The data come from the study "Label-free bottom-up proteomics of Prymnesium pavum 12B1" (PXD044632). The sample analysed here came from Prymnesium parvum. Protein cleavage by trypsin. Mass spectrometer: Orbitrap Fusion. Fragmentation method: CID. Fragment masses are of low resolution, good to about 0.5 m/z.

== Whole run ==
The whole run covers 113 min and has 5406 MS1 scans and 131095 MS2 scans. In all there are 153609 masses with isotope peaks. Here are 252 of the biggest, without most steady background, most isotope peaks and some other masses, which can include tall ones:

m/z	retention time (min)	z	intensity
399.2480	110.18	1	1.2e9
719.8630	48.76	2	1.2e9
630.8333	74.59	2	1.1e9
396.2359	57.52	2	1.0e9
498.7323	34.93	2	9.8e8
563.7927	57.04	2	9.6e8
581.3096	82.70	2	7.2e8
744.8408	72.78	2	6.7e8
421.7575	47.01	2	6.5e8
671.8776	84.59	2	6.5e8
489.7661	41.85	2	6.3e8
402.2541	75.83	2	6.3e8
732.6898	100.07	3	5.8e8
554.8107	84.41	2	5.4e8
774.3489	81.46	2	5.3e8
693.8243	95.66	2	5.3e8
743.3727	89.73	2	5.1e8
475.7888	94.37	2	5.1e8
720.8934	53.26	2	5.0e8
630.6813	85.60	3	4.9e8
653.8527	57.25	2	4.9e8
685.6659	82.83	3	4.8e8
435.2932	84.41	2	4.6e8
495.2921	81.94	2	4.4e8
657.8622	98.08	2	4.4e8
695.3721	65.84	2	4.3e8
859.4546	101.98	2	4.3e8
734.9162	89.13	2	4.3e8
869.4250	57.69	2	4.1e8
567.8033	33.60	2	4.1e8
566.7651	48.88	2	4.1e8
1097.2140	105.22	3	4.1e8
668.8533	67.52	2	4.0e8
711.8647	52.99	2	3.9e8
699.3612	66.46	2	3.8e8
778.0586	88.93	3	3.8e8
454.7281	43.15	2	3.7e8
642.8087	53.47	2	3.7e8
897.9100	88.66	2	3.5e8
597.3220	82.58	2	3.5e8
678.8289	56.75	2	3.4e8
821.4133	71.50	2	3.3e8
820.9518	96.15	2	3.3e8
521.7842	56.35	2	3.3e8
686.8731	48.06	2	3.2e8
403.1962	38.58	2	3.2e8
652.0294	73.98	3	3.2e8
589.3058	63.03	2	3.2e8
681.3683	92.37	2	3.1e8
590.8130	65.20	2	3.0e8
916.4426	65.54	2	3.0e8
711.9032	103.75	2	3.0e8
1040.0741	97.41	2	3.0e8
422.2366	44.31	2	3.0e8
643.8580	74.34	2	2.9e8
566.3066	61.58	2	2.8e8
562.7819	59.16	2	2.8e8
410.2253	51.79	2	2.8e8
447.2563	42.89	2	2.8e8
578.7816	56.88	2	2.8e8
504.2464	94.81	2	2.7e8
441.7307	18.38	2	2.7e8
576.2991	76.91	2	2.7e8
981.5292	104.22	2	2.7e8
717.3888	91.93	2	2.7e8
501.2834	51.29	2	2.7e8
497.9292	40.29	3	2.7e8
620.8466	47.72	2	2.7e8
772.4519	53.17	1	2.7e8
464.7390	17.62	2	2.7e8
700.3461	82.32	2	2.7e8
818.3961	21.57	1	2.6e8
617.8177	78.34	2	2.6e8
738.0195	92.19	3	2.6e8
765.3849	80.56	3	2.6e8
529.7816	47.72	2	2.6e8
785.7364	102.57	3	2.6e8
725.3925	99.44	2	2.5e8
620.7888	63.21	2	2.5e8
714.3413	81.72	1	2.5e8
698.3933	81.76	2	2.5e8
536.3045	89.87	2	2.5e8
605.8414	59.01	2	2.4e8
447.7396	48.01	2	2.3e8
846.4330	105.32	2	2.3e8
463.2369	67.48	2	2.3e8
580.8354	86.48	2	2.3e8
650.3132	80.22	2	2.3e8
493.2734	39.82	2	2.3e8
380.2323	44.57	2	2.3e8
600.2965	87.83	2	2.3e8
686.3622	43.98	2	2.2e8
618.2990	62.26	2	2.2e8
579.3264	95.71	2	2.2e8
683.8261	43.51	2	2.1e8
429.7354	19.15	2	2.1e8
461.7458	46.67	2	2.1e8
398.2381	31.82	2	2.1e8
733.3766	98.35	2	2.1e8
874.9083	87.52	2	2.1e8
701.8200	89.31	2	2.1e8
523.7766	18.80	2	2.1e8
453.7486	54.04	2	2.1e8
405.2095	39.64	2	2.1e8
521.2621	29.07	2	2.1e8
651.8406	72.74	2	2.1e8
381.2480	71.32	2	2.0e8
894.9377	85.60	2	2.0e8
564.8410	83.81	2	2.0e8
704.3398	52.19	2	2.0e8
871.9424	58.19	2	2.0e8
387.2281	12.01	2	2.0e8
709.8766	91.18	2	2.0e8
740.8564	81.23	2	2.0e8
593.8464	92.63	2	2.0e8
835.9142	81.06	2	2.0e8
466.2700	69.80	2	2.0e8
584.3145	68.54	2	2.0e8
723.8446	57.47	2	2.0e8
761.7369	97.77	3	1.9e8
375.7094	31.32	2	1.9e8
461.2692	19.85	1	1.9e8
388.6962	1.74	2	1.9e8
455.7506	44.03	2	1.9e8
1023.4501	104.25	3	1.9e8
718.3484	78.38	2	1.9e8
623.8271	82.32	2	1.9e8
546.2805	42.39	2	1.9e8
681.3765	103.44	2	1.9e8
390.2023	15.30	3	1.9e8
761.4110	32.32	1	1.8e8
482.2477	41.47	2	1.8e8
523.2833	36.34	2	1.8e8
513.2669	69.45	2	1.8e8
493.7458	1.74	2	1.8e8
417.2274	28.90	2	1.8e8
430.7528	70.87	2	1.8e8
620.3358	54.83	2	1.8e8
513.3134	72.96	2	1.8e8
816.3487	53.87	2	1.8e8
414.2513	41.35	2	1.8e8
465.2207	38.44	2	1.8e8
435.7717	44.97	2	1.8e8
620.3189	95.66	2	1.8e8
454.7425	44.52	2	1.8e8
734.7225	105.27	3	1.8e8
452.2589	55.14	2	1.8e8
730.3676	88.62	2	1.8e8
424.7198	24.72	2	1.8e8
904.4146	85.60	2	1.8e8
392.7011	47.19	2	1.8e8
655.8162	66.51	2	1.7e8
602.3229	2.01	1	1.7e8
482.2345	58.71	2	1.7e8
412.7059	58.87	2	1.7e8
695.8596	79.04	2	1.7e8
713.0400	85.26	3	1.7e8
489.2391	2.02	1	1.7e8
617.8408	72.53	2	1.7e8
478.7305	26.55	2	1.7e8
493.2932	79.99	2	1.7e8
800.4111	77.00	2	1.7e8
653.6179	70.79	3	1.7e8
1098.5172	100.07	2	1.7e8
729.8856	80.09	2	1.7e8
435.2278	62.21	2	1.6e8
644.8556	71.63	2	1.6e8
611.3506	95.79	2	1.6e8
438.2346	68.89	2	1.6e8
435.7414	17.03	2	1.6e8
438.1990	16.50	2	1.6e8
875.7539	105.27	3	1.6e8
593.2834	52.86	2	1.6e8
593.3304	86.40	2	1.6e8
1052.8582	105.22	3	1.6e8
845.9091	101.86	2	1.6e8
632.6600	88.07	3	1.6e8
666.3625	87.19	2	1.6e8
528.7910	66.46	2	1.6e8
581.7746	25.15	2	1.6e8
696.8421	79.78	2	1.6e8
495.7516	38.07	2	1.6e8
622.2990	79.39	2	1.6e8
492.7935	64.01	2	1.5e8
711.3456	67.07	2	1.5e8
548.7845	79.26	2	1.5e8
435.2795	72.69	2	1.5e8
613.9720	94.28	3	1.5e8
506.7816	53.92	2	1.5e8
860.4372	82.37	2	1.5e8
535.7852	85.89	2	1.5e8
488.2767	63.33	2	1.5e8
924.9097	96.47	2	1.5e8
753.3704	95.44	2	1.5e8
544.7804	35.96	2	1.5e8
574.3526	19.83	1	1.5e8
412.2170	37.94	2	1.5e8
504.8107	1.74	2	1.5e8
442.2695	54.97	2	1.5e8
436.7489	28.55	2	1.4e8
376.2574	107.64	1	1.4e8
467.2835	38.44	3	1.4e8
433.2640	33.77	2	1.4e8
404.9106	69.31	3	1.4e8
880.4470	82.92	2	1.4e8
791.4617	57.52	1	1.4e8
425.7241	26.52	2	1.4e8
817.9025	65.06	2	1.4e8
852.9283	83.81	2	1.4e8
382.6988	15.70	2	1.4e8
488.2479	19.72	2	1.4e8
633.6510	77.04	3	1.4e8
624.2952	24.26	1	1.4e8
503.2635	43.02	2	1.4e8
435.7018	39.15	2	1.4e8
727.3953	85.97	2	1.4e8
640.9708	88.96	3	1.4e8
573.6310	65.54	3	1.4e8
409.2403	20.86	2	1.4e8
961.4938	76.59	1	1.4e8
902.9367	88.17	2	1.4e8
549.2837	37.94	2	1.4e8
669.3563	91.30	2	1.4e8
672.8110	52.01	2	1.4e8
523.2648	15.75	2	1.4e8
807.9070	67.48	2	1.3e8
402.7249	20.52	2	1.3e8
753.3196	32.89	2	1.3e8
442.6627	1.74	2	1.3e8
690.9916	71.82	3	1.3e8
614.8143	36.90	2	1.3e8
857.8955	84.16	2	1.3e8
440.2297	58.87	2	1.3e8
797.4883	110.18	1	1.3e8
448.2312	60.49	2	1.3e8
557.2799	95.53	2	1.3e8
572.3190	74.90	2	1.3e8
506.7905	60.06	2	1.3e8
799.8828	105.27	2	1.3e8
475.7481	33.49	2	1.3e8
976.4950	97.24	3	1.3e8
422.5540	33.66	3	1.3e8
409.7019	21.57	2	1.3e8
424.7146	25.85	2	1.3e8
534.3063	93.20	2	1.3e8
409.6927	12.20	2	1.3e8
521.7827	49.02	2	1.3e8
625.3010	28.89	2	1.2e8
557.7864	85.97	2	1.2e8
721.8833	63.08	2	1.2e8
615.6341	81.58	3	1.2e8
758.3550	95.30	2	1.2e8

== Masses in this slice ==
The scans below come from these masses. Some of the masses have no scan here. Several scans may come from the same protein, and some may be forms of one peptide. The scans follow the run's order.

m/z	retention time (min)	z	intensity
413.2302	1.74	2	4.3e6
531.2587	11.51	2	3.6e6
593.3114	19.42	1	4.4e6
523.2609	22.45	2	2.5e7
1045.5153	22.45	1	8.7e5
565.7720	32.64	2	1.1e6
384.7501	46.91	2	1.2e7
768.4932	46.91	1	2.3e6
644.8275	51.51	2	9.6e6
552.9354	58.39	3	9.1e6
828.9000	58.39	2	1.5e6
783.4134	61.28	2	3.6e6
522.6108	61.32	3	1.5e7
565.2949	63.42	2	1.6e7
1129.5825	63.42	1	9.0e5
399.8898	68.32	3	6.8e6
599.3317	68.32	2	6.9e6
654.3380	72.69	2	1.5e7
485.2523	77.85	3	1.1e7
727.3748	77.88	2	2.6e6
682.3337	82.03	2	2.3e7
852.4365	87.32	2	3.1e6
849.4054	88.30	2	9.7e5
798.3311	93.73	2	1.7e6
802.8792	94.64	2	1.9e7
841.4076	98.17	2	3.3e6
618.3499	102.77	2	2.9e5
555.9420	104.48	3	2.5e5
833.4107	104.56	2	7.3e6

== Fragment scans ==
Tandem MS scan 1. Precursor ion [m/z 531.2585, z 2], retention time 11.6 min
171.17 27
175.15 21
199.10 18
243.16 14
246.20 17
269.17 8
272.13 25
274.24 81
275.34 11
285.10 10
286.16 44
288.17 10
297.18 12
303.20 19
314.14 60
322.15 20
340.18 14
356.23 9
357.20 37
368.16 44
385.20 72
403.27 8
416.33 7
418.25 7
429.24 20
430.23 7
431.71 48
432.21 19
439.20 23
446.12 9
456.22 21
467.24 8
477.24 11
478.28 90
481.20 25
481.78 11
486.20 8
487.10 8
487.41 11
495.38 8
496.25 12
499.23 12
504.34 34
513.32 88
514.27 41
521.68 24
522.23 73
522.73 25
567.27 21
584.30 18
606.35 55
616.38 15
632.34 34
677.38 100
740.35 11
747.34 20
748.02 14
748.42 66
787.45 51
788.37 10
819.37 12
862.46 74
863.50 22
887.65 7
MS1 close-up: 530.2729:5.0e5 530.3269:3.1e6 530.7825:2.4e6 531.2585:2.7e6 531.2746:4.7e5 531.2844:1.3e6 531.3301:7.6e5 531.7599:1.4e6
Candidates:
* AGNAAAQGVM[Oxidation]R - 0.99
From: Aconitate hydratase B (AB1Y20_016560, A0AB34IB11)
Fragment annotation: 175.15 [y1]; 243.16 [b3]; 286.16 [a4]; 297.18 [b4-NH3]; 314.14 [b4]; 322.15 [y2]; 368.16 [b5-NH3]; 385.20 [b5]; 403.27 [y3-H2O]; 439.20 [b6-NH3]; 456.22 [b6]; 467.24 [y9^2]; 478.28 [y4]; 522.23 [parent-H2O^2]; 567.27 [b7-NH3]; 584.30 [b7]; 606.35 [y5]; 677.38 [y6]; 740.35 [b9]; 748.42 [y7]; 819.37 [y8]

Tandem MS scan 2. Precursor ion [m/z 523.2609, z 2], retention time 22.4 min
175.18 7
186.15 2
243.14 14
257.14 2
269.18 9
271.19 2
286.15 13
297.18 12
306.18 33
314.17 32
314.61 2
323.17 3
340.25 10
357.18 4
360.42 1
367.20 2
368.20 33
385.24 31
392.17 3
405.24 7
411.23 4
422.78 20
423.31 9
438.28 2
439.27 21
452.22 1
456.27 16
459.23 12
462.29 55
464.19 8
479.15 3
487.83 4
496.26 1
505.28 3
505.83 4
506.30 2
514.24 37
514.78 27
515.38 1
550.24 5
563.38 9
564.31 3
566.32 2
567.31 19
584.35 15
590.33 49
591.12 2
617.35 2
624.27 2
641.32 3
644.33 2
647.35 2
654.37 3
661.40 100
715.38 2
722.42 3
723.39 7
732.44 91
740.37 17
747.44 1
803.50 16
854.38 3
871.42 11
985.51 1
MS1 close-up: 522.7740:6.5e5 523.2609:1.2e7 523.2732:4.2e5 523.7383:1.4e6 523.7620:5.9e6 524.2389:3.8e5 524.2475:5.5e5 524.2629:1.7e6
Against scan 1, the neutral mass is about 16.00 Da lighter. Shared peaks include that scan's b3, b4, b5, b6, b7, b9 and y1. Shifted by that mass: scan 1's y2 to 306.18, y4 to 462.29, y5 to 590.33, y6 to 661.40, y7 to 732.44.
Candidates:
* AGNAAAQGVMR - 0.99
From: Aconitate hydratase B (AB1Y20_016560, A0AB34IB11)
Fragment annotation: 175.18 [y1]; 243.14 [b3]; 286.15 [a4]; 297.18 [b4-NH3]; 306.18 [y2]; 314.17 [b4]; 357.18 [a5]; 367.20 [b5-H2O]; 368.20 [b5-NH3]; 385.24 [b5]; 405.24 [y3]; 438.28 [b6-H2O]; 439.27 [b6-NH3]; 456.27 [b6]; 459.23 [y9^2]; 462.29 [y4]; 487.83 [y10^2]; 514.24 [parent-H2O^2]; 566.32 [b7-H2O]; 567.31 [b7-NH3]; 584.35 [b7]; 590.33 [y5]; 624.27 [b8-NH3]; 641.32 [b8]; 661.40 [y6]; 722.42 [b9-H2O]; 723.39 [b9-NH3]; 732.44 [y7]; 740.37 [b9]; 803.50 [y8]; 854.38 [b10-NH3]; 871.42 [b10]

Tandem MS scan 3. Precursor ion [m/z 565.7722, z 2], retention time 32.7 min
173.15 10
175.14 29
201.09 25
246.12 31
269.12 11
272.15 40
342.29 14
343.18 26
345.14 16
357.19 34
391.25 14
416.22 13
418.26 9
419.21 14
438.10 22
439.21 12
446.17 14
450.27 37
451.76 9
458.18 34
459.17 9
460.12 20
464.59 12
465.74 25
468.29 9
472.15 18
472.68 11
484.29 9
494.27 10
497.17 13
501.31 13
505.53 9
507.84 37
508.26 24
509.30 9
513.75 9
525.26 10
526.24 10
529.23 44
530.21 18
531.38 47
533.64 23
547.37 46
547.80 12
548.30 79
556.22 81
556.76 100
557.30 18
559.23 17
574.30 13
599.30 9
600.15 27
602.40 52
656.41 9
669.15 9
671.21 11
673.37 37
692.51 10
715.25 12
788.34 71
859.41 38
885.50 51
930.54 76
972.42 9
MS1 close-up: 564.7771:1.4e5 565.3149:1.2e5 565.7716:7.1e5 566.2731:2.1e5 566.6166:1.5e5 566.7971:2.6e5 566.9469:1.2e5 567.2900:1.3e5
Candidates:
* AEAADAADAVAR - 0.99
From: UTP-monosaccharide-1-phosphate uridylyltransferase (AB1Y20_006632, A0AB34IYM6)
Fragment annotation: 173.15 [a2]; 175.14 [y1]; 201.09 [b2]; 246.12 [y2]; 272.15 [b3]; 343.18 [b4]; 345.14 [y3]; 416.22 [y4]; 458.18 [b5]; 459.17 [b5 iso1]; 465.74 [y10^2]; 529.23 [b6]; 530.21 [b6 iso1]; 531.38 [y5]; 556.76 [parent-H2O^2]; 602.40 [y6]; 673.37 [y7]; 715.25 [b8]; 788.34 [y8]; 859.41 [y9]; 885.50 [b10]; 930.54 [y10]

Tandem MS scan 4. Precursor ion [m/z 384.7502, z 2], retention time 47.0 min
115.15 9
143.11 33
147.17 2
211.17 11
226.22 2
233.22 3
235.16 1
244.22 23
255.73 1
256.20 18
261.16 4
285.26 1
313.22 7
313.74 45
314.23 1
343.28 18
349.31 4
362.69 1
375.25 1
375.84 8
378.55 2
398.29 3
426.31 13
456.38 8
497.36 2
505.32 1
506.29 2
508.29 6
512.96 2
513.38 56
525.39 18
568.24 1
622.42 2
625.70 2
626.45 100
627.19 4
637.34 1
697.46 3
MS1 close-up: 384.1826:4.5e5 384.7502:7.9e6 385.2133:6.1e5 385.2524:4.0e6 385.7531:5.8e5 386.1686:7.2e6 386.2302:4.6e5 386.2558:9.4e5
Candidates:
* AALGIVPK - 0.99
From: Aconitate hydratase B (AB1Y20_016560, A0AB34IB11)
Fragment annotation: 115.15 [a2]; 143.11 [b2]; 147.17 [y1]; 244.22 [y2]; 256.20 [b3]; 313.22 [b4]; 313.74 [y6^2]; 343.28 [y3]; 349.31 [y7^2]; 375.84 [parent-H2O^2]; 398.29 [a5]; 426.31 [b5]; 456.38 [y4]; 513.38 [y5]; 525.39 [b6]; 622.42 [b7]; 626.45 [y6]; 697.46 [y7]

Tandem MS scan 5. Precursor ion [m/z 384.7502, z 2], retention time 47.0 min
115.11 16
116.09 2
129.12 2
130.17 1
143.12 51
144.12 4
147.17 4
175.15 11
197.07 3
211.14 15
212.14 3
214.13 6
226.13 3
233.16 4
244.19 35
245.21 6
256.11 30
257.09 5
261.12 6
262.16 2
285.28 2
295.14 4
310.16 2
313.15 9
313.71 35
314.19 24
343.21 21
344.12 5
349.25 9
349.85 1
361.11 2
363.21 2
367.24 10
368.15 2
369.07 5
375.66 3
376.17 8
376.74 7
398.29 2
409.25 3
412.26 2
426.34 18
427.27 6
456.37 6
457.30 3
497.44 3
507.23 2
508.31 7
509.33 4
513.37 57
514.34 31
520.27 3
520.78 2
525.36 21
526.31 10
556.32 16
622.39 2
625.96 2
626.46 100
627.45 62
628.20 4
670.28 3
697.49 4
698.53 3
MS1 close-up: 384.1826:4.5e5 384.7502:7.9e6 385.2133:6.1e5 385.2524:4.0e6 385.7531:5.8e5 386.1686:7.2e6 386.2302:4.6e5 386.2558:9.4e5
The same precursor as scan 4 and at about the same time. Recurring here: scan 4's y2, y3, y4, y5, y6, y6^2, y7 and y7^2.
Candidates:
* AALGIVPK - 0.99
From: Aconitate hydratase B (AB1Y20_016560, A0AB34IB11)
Fragment annotation: 115.11 [a2]; 129.12 [y1-H2O]; 143.12 [b2]; 147.17 [y1]; 226.13 [y2-H2O]; 244.19 [y2]; 256.11 [b3]; 295.14 [b4-H2O]; 313.15 [b4]; 313.71 [y6^2]; 343.21 [y3]; 349.25 [y7^2]; 398.29 [a5]; 426.34 [b5]; 427.27 [b5 iso1]; 456.37 [y4]; 513.37 [y5]; 525.36 [b6]; 622.39 [b7]; 626.46 [y6]; 697.49 [y7]

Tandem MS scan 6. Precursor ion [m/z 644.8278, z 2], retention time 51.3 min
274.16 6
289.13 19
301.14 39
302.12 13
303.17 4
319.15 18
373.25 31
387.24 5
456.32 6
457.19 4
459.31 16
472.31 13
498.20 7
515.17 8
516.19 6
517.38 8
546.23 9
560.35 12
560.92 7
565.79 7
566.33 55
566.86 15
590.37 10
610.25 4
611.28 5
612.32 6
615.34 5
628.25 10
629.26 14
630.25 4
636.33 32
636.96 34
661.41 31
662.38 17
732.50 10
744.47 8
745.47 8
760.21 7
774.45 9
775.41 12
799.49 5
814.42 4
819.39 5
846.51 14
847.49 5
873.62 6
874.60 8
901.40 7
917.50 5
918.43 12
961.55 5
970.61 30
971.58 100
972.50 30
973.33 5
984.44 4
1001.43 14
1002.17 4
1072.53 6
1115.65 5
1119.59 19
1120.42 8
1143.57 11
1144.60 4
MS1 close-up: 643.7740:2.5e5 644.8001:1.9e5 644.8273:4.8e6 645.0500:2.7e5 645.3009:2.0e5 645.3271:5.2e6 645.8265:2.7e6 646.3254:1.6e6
Candidates:
* ASC[Carbamidomethyl]PVIDGATAVK - 0.99
From: Aconitate hydratase B (AB1Y20_016560, A0AB34IB11)
Fragment annotation: 301.14 [b3-H2O]; 319.15 [b3]; 472.31 [y5-NH3]; 515.17 [b5]; 546.23 [y6]; 610.25 [b6-H2O]; 628.25 [b6]; 661.41 [y7]; 662.38 [y7 iso1]; 774.45 [y8]; 873.62 [y9]; 970.61 [y10]

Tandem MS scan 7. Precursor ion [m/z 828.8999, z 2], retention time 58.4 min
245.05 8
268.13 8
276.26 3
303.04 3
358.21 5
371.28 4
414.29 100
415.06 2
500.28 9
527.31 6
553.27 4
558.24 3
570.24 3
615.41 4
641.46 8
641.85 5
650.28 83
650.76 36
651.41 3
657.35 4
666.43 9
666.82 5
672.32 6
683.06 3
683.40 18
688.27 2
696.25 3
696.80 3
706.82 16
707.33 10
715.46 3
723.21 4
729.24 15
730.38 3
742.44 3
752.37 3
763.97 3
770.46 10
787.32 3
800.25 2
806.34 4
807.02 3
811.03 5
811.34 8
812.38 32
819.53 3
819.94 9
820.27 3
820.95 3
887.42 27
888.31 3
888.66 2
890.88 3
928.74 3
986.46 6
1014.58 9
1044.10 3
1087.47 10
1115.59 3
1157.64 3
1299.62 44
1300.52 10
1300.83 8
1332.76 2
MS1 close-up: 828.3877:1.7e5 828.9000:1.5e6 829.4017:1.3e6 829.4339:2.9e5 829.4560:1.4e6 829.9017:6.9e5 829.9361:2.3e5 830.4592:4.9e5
Candidates:
* MLIPDTVGTGGDSHTR - 0.99
From: Aconitate hydratase B (AB1Y20_016560, A0AB34IB11)
Fragment annotation: 245.05 [b2]; 276.26 [y2]; 358.21 [b3]; 500.28 [y4]; 570.24 [b5]; 615.41 [y5]; 641.46 [y13-H2O^2]; 650.28 [y13^2]; 672.32 [y6]; 706.82 [y14^2]; 729.24 [y7]; 730.38 [y7 iso1]; 742.44 [a7]; 752.37 [b7-H2O]; 770.46 [b7]; 812.38 [y8-H2O]; 819.94 [parent-H2O^2]; 887.42 [y9]; 888.31 [y9 iso1]; 986.46 [y10]; 1014.58 [a11]; 1087.47 [y11]; 1157.64 [b12]; 1299.62 [y13]; 1300.52 [y13 iso1]

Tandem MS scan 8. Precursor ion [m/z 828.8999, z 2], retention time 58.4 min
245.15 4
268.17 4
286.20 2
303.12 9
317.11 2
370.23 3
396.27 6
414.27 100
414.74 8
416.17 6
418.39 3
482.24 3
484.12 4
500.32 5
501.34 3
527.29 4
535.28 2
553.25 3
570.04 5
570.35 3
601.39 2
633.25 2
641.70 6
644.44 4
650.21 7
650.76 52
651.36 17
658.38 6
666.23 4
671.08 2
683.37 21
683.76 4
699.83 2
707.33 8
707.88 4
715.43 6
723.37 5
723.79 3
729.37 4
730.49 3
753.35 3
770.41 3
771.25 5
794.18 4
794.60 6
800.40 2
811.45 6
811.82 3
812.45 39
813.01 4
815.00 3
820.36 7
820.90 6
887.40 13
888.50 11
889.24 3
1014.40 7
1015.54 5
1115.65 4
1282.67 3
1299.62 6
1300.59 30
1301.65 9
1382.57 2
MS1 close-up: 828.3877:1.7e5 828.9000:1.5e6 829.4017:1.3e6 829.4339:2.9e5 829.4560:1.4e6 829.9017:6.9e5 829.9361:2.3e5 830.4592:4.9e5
The same precursor as scan 7 and at about the same time. Recurring here: that scan's b2, b5, b7, y4, y7, y9, y13 and y13^2.
Candidates:
* MLIPDTVGTGGDSHTR - 0.99
From: Aconitate hydratase B (AB1Y20_016560, A0AB34IB11)
Fragment annotation: 245.15 [b2]; 396.27 [y3-NH3]; 482.24 [y4-H2O]; 500.32 [y4]; 570.35 [b5]; 650.76 [y13^2]; 707.33 [y14^2]; 729.37 [y7]; 770.41 [b7]; 812.45 [y8-H2O]; 887.40 [y9]; 1299.62 [y13]

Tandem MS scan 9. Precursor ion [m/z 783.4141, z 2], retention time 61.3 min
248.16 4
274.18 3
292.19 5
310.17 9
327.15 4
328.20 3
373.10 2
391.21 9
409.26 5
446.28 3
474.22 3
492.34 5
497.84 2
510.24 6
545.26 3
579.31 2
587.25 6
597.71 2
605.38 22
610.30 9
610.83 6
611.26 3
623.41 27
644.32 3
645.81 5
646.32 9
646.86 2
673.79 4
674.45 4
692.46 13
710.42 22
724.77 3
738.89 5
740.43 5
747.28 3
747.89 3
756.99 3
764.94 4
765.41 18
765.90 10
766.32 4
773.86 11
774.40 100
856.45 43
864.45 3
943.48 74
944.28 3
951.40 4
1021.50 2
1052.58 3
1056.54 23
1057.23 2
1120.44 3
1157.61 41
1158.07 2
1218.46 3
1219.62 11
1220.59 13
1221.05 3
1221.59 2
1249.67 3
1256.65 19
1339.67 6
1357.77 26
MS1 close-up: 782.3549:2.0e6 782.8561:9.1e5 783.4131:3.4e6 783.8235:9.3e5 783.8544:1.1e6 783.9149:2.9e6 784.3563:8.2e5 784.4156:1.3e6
Candidates:
* AHTVTLSPDVVEAAR - 0.99
From: Aconitate hydratase B (AB1Y20_016560, A0AB34IB11)
Fragment annotation: 292.19 [b3-H2O]; 310.17 [b3]; 391.21 [b4-H2O]; 409.26 [b4]; 446.28 [y4]; 492.34 [b5-H2O]; 510.24 [b5]; 545.26 [y5]; 579.31 [y11^2]; 605.38 [b6-H2O]; 623.41 [b6]; 644.32 [y6]; 692.46 [b7-H2O]; 710.42 [b7]; 747.89 [y14^2]; 774.40 [parent-H2O^2]; 856.45 [y8]; 943.48 [y9]; 944.28 [y9 iso1]; 1021.50 [b10]; 1056.54 [y10]; 1157.61 [y11]; 1249.67 [b12]; 1256.65 [y12]; 1339.67 [y13-H2O]; 1357.77 [y13]

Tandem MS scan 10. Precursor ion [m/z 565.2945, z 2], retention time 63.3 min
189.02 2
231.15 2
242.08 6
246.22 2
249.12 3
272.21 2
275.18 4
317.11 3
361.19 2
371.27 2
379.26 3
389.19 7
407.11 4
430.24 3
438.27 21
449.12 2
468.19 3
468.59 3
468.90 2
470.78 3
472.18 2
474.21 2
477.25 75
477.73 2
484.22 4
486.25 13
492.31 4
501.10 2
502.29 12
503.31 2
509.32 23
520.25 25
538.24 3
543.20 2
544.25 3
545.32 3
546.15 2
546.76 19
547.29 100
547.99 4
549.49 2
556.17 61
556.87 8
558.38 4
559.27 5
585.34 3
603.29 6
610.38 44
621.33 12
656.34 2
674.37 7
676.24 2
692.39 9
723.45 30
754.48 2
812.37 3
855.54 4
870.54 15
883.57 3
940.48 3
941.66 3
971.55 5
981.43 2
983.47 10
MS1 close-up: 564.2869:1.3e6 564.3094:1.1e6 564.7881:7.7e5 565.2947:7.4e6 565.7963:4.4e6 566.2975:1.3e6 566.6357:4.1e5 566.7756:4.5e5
Candidates:
* ASTFLTAYQK - 0.99
From: Aconitate hydratase B (AB1Y20_016560, A0AB34IB11)
Fragment annotation: 242.08 [b3-H2O]; 275.18 [y2]; 379.26 [a4]; 389.19 [b4-H2O]; 438.27 [y3]; 477.25 [y8-H2O^2]; 486.25 [y8^2]; 502.29 [b5-H2O]; 503.31 [b5-H2O iso1]; 509.32 [y4]; 520.25 [b5]; 556.17 [parent-H2O^2]; 603.29 [b6-H2O]; 610.38 [y5]; 621.33 [b6]; 674.37 [b7-H2O]; 692.39 [b7]; 723.45 [y6]; 855.54 [b8]; 870.54 [y7]; 971.55 [y8]; 983.47 [b9]

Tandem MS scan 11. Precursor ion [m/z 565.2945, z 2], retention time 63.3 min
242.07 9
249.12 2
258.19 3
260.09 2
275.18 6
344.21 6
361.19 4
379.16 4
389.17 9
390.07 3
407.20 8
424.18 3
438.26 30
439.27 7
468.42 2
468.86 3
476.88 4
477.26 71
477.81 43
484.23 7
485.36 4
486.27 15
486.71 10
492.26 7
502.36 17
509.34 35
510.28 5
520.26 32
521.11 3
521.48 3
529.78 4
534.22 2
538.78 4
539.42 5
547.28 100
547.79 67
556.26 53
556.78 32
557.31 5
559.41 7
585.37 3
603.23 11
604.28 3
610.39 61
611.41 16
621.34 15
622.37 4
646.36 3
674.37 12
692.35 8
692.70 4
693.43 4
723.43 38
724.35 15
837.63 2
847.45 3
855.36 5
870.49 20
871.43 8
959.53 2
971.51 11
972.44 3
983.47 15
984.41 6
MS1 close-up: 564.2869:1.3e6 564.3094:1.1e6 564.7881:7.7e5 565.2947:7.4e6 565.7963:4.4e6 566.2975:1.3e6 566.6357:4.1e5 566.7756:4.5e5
Same precursor as scan 10 and at about the same time. The peaks in common include that scan's y2, y3, y4, y5, y6, y7, y8 and y8^2.
Candidates:
* ASTFLTAYQK - 0.99
From: Aconitate hydratase B (AB1Y20_016560, A0AB34IB11)
Fragment annotation: 242.07 [b3-H2O]; 258.19 [y2-NH3]; 260.09 [b3]; 275.18 [y2]; 379.16 [a4]; 389.17 [b4-H2O]; 390.07 [b4-H2O iso1]; 407.20 [b4]; 438.26 [y3]; 439.27 [y3 iso1]; 486.27 [y8^2]; 502.36 [b5-H2O]; 509.34 [y4]; 510.28 [y4 iso1]; 520.26 [b5]; 521.11 [b5 iso1]; 529.78 [y9^2]; 556.26 [parent-H2O^2]; 610.39 [y5]; 611.41 [y5 iso1]; 621.34 [b6]; 622.37 [b6 iso1]; 674.37 [b7-H2O]; 692.35 [b7]; 723.43 [y6]; 724.35 [y6 iso1]; 855.36 [b8]; 870.49 [y7]; 871.43 [y7 iso1]; 971.51 [y8]; 972.44 [y8 iso1]; 983.47 [b9]; 984.41 [b9 iso1]

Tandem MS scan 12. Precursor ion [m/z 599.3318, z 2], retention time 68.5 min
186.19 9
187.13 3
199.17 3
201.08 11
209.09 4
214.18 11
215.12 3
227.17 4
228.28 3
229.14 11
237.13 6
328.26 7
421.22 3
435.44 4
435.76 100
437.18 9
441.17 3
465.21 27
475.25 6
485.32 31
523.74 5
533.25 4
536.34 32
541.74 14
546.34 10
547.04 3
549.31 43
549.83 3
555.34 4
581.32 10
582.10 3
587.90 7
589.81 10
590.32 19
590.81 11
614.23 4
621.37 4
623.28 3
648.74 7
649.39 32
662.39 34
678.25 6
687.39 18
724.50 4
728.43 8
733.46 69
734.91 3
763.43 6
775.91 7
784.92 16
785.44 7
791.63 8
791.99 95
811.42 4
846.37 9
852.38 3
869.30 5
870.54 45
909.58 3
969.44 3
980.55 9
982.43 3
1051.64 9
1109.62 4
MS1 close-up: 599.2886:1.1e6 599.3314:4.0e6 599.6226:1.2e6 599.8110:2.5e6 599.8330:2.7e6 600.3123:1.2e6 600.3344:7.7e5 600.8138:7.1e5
Candidates:
* DLVHAIPYAAK - 0.99
From: Aconitate hydratase B (AB1Y20_016560, A0AB34IB11)
Fragment annotation: 201.08 [a2 or y2-NH3]; 229.14 [b2]; 328.26 [b3]; 435.76 [y8^2]; 437.18 [a4]; 465.21 [b4]; 485.32 [y9^2]; 536.34 [b5]; 541.74 [y10^2]; 549.31 [y5]; 590.32 [parent-H2O^2]; 621.37 [a6]; 649.39 [b6]; 662.39 [y6]; 728.43 [b7-H2O]; 733.46 [y7]; 870.54 [y8]; 909.58 [b8]; 980.55 [b9]; 1051.64 [b10]

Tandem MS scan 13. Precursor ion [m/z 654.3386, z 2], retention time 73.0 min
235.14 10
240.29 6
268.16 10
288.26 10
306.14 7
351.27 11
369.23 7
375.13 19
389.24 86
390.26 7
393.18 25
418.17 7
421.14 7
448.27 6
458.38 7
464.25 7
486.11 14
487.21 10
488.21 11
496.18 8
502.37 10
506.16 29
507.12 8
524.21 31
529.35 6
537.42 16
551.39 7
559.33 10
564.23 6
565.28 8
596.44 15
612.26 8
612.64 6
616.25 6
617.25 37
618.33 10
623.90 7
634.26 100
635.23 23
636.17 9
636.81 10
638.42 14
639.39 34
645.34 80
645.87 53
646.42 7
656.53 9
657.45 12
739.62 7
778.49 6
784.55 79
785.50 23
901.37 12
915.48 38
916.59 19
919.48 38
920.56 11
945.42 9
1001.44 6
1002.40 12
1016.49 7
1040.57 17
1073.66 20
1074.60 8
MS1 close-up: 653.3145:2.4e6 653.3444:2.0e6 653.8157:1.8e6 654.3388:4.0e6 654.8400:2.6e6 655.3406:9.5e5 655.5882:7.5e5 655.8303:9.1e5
Candidates:
* FSGTMQPGITLR - 0.99
From: Aconitate hydratase B (AB1Y20_016560, A0AB34IB11)
Fragment annotation: 235.14 [b2]; 288.26 [y2]; 375.13 [b4-H2O]; 389.24 [y3]; 390.26 [y3 iso1]; 393.18 [b4]; 458.38 [y8^2]; 496.18 [a5]; 502.37 [y4]; 506.16 [b5-H2O]; 507.12 [b5-H2O iso1]; 524.21 [b5]; 537.42 [y10^2]; 559.33 [y5]; 634.26 [b6-H2O]; 638.42 [y6-H2O]; 639.39 [y6-NH3]; 645.34 [parent-H2O^2]; 656.53 [y6]; 784.55 [y7]; 785.50 [y7 iso1]; 901.37 [b9-H2O]; 915.48 [y8]; 916.59 [y8 iso1]; 919.48 [b9]; 920.56 [b9 iso1]; 1002.40 [b10-H2O]; 1016.49 [y9]; 1073.66 [y10]; 1074.60 [y10 iso1]

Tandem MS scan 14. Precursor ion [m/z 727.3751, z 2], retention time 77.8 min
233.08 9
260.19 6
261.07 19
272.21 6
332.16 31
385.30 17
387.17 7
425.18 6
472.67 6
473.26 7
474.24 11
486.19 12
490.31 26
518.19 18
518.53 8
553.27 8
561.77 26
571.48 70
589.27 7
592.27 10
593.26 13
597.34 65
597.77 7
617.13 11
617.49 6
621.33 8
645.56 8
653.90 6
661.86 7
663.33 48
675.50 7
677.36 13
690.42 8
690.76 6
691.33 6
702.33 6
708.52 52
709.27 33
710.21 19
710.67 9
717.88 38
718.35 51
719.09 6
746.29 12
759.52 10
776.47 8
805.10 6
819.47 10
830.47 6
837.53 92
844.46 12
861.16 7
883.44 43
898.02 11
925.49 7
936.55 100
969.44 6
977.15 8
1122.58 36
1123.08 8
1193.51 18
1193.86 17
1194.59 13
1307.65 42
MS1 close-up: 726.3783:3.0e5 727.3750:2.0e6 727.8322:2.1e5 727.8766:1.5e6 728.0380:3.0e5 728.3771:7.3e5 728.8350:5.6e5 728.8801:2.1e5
Candidates:
* MEAWVEHPTLLK - 0.99
From: Aconitate hydratase B (AB1Y20_016560, A0AB34IB11)
Fragment annotation: 233.08 [a2]; 260.19 [y2]; 261.07 [b2]; 332.16 [b3]; 474.24 [y4]; 490.31 [a4]; 518.19 [b4]; 561.77 [y9^2]; 571.48 [y5]; 589.27 [a5]; 597.34 [y10^2]; 617.49 [b5]; 661.86 [y11^2]; 690.42 [y6-H2O]; 708.52 [y6]; 718.35 [parent-H2O^2]; 746.29 [b6]; 819.47 [y7-H2O]; 837.53 [y7]; 883.44 [b7]; 936.55 [y8]; 1122.58 [y9]; 1193.86 [y10]; 1194.59 [b10]; 1307.65 [b11]

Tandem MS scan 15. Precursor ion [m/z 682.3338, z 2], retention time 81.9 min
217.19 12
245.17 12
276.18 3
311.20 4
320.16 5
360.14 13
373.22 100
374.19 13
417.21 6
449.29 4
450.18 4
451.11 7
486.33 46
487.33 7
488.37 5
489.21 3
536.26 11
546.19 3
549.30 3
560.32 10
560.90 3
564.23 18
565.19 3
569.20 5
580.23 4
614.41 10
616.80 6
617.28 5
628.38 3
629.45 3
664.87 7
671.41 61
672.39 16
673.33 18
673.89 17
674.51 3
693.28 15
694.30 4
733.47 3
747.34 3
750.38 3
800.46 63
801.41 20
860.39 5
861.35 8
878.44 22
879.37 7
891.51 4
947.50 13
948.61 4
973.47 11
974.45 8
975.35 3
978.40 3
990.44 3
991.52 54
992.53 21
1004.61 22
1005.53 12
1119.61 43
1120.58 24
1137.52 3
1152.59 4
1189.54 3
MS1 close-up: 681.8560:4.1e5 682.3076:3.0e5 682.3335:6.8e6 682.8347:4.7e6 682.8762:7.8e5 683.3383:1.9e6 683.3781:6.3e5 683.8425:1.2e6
Candidates:
* MLDGFEGQLPTR - 0.99
From: Aconitate hydratase B (AB1Y20_016560, A0AB34IB11)
Fragment annotation: 217.19 [a2]; 245.17 [b2]; 276.18 [y2]; 360.14 [b3]; 373.22 [y3]; 374.19 [y3 iso1]; 417.21 [b4]; 486.33 [y4]; 487.33 [y4 iso1]; 536.26 [a5]; 546.19 [b5-H2O]; 560.32 [y10^2]; 564.23 [b5]; 565.19 [b5 iso1]; 614.41 [y5]; 616.80 [y11^2]; 671.41 [y6]; 672.39 [y6 iso1]; 673.33 [parent-H2O^2]; 693.28 [b6]; 694.30 [b6 iso1]; 750.38 [b7]; 800.46 [y7]; 801.41 [y7 iso1]; 860.39 [b8-H2O]; 861.35 [b8-NH3]; 878.44 [b8]; 879.37 [b8 iso1]; 947.50 [y8]; 948.61 [y8 iso1]; 973.47 [b9-H2O]; 991.52 [b9]; 992.53 [b9 iso1]; 1004.61 [y9]; 1005.53 [y9 iso1]; 1119.61 [y10]; 1120.58 [y10 iso1]; 1189.54 [b11]

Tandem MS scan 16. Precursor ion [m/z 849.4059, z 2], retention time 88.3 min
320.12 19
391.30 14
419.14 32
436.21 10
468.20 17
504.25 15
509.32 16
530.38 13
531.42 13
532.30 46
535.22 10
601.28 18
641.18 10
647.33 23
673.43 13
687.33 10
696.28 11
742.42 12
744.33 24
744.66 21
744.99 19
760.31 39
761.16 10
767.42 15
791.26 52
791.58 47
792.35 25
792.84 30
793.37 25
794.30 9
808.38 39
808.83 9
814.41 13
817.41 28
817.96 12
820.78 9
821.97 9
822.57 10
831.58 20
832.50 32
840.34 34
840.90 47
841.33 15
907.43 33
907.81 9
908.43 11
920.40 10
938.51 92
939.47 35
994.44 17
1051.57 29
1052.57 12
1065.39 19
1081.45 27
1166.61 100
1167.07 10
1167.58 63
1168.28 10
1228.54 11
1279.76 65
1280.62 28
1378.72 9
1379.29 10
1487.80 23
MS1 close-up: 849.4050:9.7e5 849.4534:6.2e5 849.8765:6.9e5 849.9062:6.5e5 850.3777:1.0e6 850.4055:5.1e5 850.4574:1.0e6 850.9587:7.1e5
Candidates:
* M[Oxidation]GDVIDIM[Oxidation]PYEGVVK - 0.99
From: Aconitate hydratase B (AB1Y20_016560, A0AB34IB11)
Fragment annotation: 320.12 [b3]; 419.14 [b4]; 504.25 [a5]; 532.30 [b5]; 647.33 [b6]; 742.42 [b7-H2O]; 760.31 [b7]; 761.16 [b7 iso1]; 791.58 [y7]; 840.90 [parent-H2O^2]; 907.43 [b8]; 938.51 [y8]; 939.47 [y8 iso1]; 1051.57 [y9]; 1052.57 [y9 iso1]; 1166.61 [y10]; 1279.76 [y11]; 1280.62 [y11 iso1]; 1378.72 [y12]

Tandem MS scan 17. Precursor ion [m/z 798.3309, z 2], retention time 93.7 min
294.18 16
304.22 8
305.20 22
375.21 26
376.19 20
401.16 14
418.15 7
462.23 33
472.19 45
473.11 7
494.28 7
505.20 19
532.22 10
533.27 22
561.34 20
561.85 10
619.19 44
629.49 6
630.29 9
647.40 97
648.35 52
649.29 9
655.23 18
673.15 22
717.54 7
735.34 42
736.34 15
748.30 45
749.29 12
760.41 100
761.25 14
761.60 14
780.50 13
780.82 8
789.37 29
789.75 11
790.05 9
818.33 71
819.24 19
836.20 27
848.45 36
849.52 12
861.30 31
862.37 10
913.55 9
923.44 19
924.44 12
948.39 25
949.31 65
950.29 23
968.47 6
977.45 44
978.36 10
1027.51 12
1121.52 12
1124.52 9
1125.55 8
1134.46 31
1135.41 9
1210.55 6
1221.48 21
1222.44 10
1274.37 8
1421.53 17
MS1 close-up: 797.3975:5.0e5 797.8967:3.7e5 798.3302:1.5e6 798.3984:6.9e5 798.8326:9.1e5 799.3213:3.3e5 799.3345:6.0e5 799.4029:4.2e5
Candidates:
* C[Pyro-carbamidomethyl]EQAFELSDASAER - 0.70
* anything else - 0.30
From: Aconitate hydratase B (AB1Y20_016560, A0AB34IB11), if the peptide is right
Fragment annotation: 304.22 [y2]; 375.21 [y3]; 401.16 [b3]; 462.23 [y4]; 472.19 [b4]; 473.11 [b4 iso1]; 533.27 [y5]; 619.19 [b5]; 630.29 [y6-H2O]; 648.35 [y6]; 649.29 [y6 iso1]; 735.34 [y7]; 736.34 [y7 iso1]; 748.30 [b6]; 749.29 [b6 iso1]; 789.37 [parent-H2O^2]; 848.45 [y8]; 849.52 [y8 iso1]; 861.30 [b7]; 862.37 [b7 iso1]; 948.39 [b8]; 977.45 [y9]; 978.36 [y9 iso1]; 1124.52 [y10]; 1125.55 [y10 iso1]; 1134.46 [b10]; 1135.41 [b10 iso1]; 1221.48 [b11]; 1222.44 [b11 iso1]; 1421.53 [b13]

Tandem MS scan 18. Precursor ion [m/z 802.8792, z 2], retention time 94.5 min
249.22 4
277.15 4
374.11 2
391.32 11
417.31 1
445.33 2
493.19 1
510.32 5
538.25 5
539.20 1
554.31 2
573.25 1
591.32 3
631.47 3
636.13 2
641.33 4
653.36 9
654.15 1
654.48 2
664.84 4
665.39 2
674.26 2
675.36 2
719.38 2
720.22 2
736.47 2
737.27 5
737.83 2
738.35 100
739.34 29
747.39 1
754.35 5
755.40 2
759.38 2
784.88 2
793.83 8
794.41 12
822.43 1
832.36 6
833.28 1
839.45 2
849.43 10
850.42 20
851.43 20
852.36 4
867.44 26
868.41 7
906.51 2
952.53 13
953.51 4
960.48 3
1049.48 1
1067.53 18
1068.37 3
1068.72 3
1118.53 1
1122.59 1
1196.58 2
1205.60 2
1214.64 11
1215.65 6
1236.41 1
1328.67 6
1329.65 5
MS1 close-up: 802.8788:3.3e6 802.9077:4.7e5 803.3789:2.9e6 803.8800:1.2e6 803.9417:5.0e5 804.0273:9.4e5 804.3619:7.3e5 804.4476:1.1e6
Candidates:
* YLNFDTLPSYTDR - 0.99
From: Aconitate hydratase B (AB1Y20_016560, A0AB34IB11)
Fragment annotation: 249.22 [a2]; 277.15 [b2]; 391.32 [y3 or b3]; 510.32 [a4]; 538.25 [b4]; 539.20 [b4 iso1]; 554.31 [y4]; 641.33 [y5]; 653.36 [b5]; 664.84 [y11^2]; 736.47 [b6-H2O]; 737.27 [b6-NH3]; 738.35 [y6]; 739.34 [y6 iso1]; 754.35 [b6]; 755.40 [b6 iso1]; 793.83 [parent-H2O^2]; 839.45 [a7]; 849.43 [b7-H2O]; 850.42 [b7-NH3]; 851.43 [y7]; 852.36 [y7 iso1]; 867.44 [b7]; 868.41 [b7 iso1]; 952.53 [y8]; 953.51 [y8 iso1]; 1067.53 [y9]; 1068.37 [y9 iso1]; 1214.64 [y10 or b10]; 1328.67 [y11]; 1329.65 [y11 iso1]

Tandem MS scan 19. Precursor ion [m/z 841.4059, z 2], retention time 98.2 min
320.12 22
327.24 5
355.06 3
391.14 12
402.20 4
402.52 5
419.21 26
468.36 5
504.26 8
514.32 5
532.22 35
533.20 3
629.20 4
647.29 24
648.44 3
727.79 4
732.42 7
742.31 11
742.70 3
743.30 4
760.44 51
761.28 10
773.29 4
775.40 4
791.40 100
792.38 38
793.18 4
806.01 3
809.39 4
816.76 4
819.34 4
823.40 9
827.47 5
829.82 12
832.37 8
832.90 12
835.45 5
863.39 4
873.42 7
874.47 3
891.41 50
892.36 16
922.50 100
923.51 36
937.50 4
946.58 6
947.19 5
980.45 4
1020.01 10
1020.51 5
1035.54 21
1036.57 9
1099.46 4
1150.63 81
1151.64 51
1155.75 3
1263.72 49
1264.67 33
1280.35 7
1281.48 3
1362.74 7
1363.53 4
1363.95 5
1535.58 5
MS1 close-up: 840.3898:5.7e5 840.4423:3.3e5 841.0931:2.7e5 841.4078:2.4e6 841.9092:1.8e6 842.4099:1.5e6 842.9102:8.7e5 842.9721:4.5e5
Compared with scan 16, this peptide measures about 16.00 Da lighter. Recurring here: that scan's b3, b4, b5, b6, b7 and y7. Shifted by that mass: scan 16's b8 to 891.41, y8 to 922.50, y9 to 1035.54, y10 to 1150.63, y11 to 1263.72.
Candidates:
* M[Oxidation]GDVIDIMPYEGVVK - 0.99
From: Aconitate hydratase B (AB1Y20_016560, A0AB34IB11)
Fragment annotation: 320.12 [b3]; 327.24 [y3-H2O]; 391.14 [a4]; 419.21 [b4]; 504.26 [a5]; 532.22 [b5]; 533.20 [b5 iso1]; 629.20 [b6-H2O]; 647.29 [b6]; 648.44 [b6 iso1]; 732.42 [a7]; 742.31 [b7-H2O]; 760.44 [b7]; 761.28 [b7 iso1]; 791.40 [y7]; 792.38 [y7 iso1]; 832.37 [parent-H2O^2]; 863.39 [a8]; 873.42 [b8-H2O]; 874.47 [b8-H2O iso1]; 891.41 [b8]; 892.36 [b8 iso1]; 922.50 [y8]; 923.51 [y8 iso1]; 1035.54 [y9]; 1036.57 [y9 iso1]; 1150.63 [y10]; 1151.64 [y10 iso1]; 1263.72 [y11]; 1264.67 [y11 iso1]; 1362.74 [y12]

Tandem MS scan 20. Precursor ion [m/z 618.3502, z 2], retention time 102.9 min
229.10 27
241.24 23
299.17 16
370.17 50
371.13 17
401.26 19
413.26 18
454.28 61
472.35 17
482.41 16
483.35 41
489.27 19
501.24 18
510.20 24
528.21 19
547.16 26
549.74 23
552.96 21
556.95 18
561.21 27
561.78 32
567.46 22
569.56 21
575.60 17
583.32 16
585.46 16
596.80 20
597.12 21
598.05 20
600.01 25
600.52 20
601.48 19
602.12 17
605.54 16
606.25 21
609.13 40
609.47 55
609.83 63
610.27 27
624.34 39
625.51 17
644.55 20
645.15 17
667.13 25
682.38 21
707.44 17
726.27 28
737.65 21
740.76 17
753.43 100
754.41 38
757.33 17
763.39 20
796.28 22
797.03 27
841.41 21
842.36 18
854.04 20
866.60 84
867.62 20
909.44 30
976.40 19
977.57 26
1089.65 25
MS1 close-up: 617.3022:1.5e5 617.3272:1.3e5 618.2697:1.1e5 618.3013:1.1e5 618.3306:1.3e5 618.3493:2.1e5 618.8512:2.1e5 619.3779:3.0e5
Candidates:
* [Formyl]-VLEIEGLGHLK - 0.85
* anything else - 0.15
From: Aconitate hydratase B (AB1Y20_016560, A0AB34IB11)
Fragment annotation: 241.24 [b2]; 370.17 [b3]; 371.13 [b3 iso1]; 454.28 [y4]; 483.35 [b4]; 567.46 [y5]; 609.47 [parent-H2O^2]; 624.34 [y6]; 625.51 [y6 iso1]; 753.43 [y7]; 754.41 [y7 iso1]; 866.60 [y8]; 867.62 [y8 iso1]; 977.57 [y9-H2O]; 1089.65 [b10]

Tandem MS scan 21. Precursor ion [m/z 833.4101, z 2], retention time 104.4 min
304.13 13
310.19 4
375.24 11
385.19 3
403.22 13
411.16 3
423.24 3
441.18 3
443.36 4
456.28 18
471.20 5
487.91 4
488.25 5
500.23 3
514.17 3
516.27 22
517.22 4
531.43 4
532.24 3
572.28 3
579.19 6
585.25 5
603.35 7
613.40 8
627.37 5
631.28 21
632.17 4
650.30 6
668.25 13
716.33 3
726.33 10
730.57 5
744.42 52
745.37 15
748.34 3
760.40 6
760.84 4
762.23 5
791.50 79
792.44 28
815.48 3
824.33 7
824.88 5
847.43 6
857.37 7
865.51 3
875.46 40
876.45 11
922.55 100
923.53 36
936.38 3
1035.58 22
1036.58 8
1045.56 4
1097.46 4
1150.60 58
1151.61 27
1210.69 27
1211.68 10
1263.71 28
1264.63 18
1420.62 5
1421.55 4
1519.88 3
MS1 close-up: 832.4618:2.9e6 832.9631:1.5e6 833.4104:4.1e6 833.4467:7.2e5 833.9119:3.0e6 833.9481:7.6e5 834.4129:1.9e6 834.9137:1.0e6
Against scan 19, this peptide measures about 15.99 Da lighter. Shared peaks include scan 19's y7, y8, y9, y10 and y11. Shifted by that mass: that scan's b3 to 304.13, b4 to 403.22, b5 to 516.27, b6 to 631.28, b7 to 744.42.
Candidates:
* MGDVIDIMPYEGVVK - 0.99
From: Aconitate hydratase B (AB1Y20_016560, A0AB34IB11)
Fragment annotation: 304.13 [b3]; 375.24 [a4]; 385.19 [b4-H2O]; 403.22 [b4]; 488.25 [a5]; 516.27 [b5]; 517.22 [b5 iso1]; 531.43 [y5]; 603.35 [a6]; 613.40 [b6-H2O]; 631.28 [b6]; 632.17 [b6 iso1]; 726.33 [b7-H2O]; 744.42 [b7]; 745.37 [b7 iso1]; 791.50 [y7]; 792.44 [y7 iso1]; 847.43 [a8]; 857.37 [b8-H2O]; 875.46 [b8]; 876.45 [b8 iso1]; 922.55 [y8]; 923.53 [y8 iso1]; 1035.58 [y9]; 1036.58 [y9 iso1]; 1150.60 [y10]; 1151.61 [y10 iso1]; 1263.71 [y11]; 1264.63 [b11]; 1420.62 [b13]; 1421.55 [b13 iso1]; 1519.88 [b14]

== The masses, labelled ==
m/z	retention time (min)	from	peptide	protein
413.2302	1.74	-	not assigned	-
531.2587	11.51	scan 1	AGNAAAQGVM[Oxidation]R	Aconitate hydratase B (A0AB34IB11)
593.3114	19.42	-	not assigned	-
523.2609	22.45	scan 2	AGNAAAQGVMR	Aconitate hydratase B (A0AB34IB11)
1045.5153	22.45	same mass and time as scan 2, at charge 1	AGNAAAQGVMR	Aconitate hydratase B (A0AB34IB11)
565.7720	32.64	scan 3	AEAADAADAVAR	UTP-monosaccharide-1-phosphate uridylyltransferase (A0AB34IYM6)
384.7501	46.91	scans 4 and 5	AALGIVPK	Aconitate hydratase B (A0AB34IB11)
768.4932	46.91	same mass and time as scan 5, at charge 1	AALGIVPK	Aconitate hydratase B (A0AB34IB11)
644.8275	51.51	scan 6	ASC[Carbamidomethyl]PVIDGATAVK	Aconitate hydratase B (A0AB34IB11)
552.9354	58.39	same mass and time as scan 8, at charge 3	MLIPDTVGTGGDSHTR	Aconitate hydratase B (A0AB34IB11)
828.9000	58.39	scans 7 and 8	MLIPDTVGTGGDSHTR	Aconitate hydratase B (A0AB34IB11)
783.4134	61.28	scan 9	AHTVTLSPDVVEAAR	Aconitate hydratase B (A0AB34IB11)
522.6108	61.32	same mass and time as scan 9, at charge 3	AHTVTLSPDVVEAAR	Aconitate hydratase B (A0AB34IB11)
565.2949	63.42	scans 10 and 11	ASTFLTAYQK	Aconitate hydratase B (A0AB34IB11)
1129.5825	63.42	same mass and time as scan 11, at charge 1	ASTFLTAYQK	Aconitate hydratase B (A0AB34IB11)
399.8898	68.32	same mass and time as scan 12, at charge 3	DLVHAIPYAAK	Aconitate hydratase B (A0AB34IB11)
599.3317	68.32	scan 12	DLVHAIPYAAK	Aconitate hydratase B (A0AB34IB11)
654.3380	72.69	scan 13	FSGTMQPGITLR	Aconitate hydratase B (A0AB34IB11)
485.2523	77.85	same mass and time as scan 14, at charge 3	MEAWVEHPTLLK	Aconitate hydratase B (A0AB34IB11)
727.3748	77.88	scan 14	MEAWVEHPTLLK	Aconitate hydratase B (A0AB34IB11)
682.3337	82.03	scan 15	MLDGFEGQLPTR	Aconitate hydratase B (A0AB34IB11)
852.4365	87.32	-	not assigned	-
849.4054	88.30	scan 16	M[Oxidation]GDVIDIM[Oxidation]PYEGVVK	Aconitate hydratase B (A0AB34IB11)
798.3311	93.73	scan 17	C[Pyro-carbamidomethyl]EQAFELSDASAER (uncertain)	Aconitate hydratase B (A0AB34IB11), if the peptide is right
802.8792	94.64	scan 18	YLNFDTLPSYTDR	Aconitate hydratase B (A0AB34IB11)
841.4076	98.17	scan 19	M[Oxidation]GDVIDIMPYEGVVK	Aconitate hydratase B (A0AB34IB11)
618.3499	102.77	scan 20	[Formyl]-VLEIEGLGHLK	Aconitate hydratase B (A0AB34IB11)
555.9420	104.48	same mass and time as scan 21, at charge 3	MGDVIDIMPYEGVVK	Aconitate hydratase B (A0AB34IB11)
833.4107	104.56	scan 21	MGDVIDIMPYEGVVK	Aconitate hydratase B (A0AB34IB11)

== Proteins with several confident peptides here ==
- Scans 1, 2, 4, 5, 6, 7, 8, 9, 10, 11, 12, 13, 14, 15, 16, 18, 19, 20 and 21: 13 peptides of Aconitate hydratase B (AB1Y20_016560, A0AB34IB11). These scans cover residues 30-39, 45-52, 108-120, 170-180, 328-342, 511-526, 561-583, 603-613, 673-684, 748-759 and 868-895 of its 900 residues. Scan 17 may belong here too.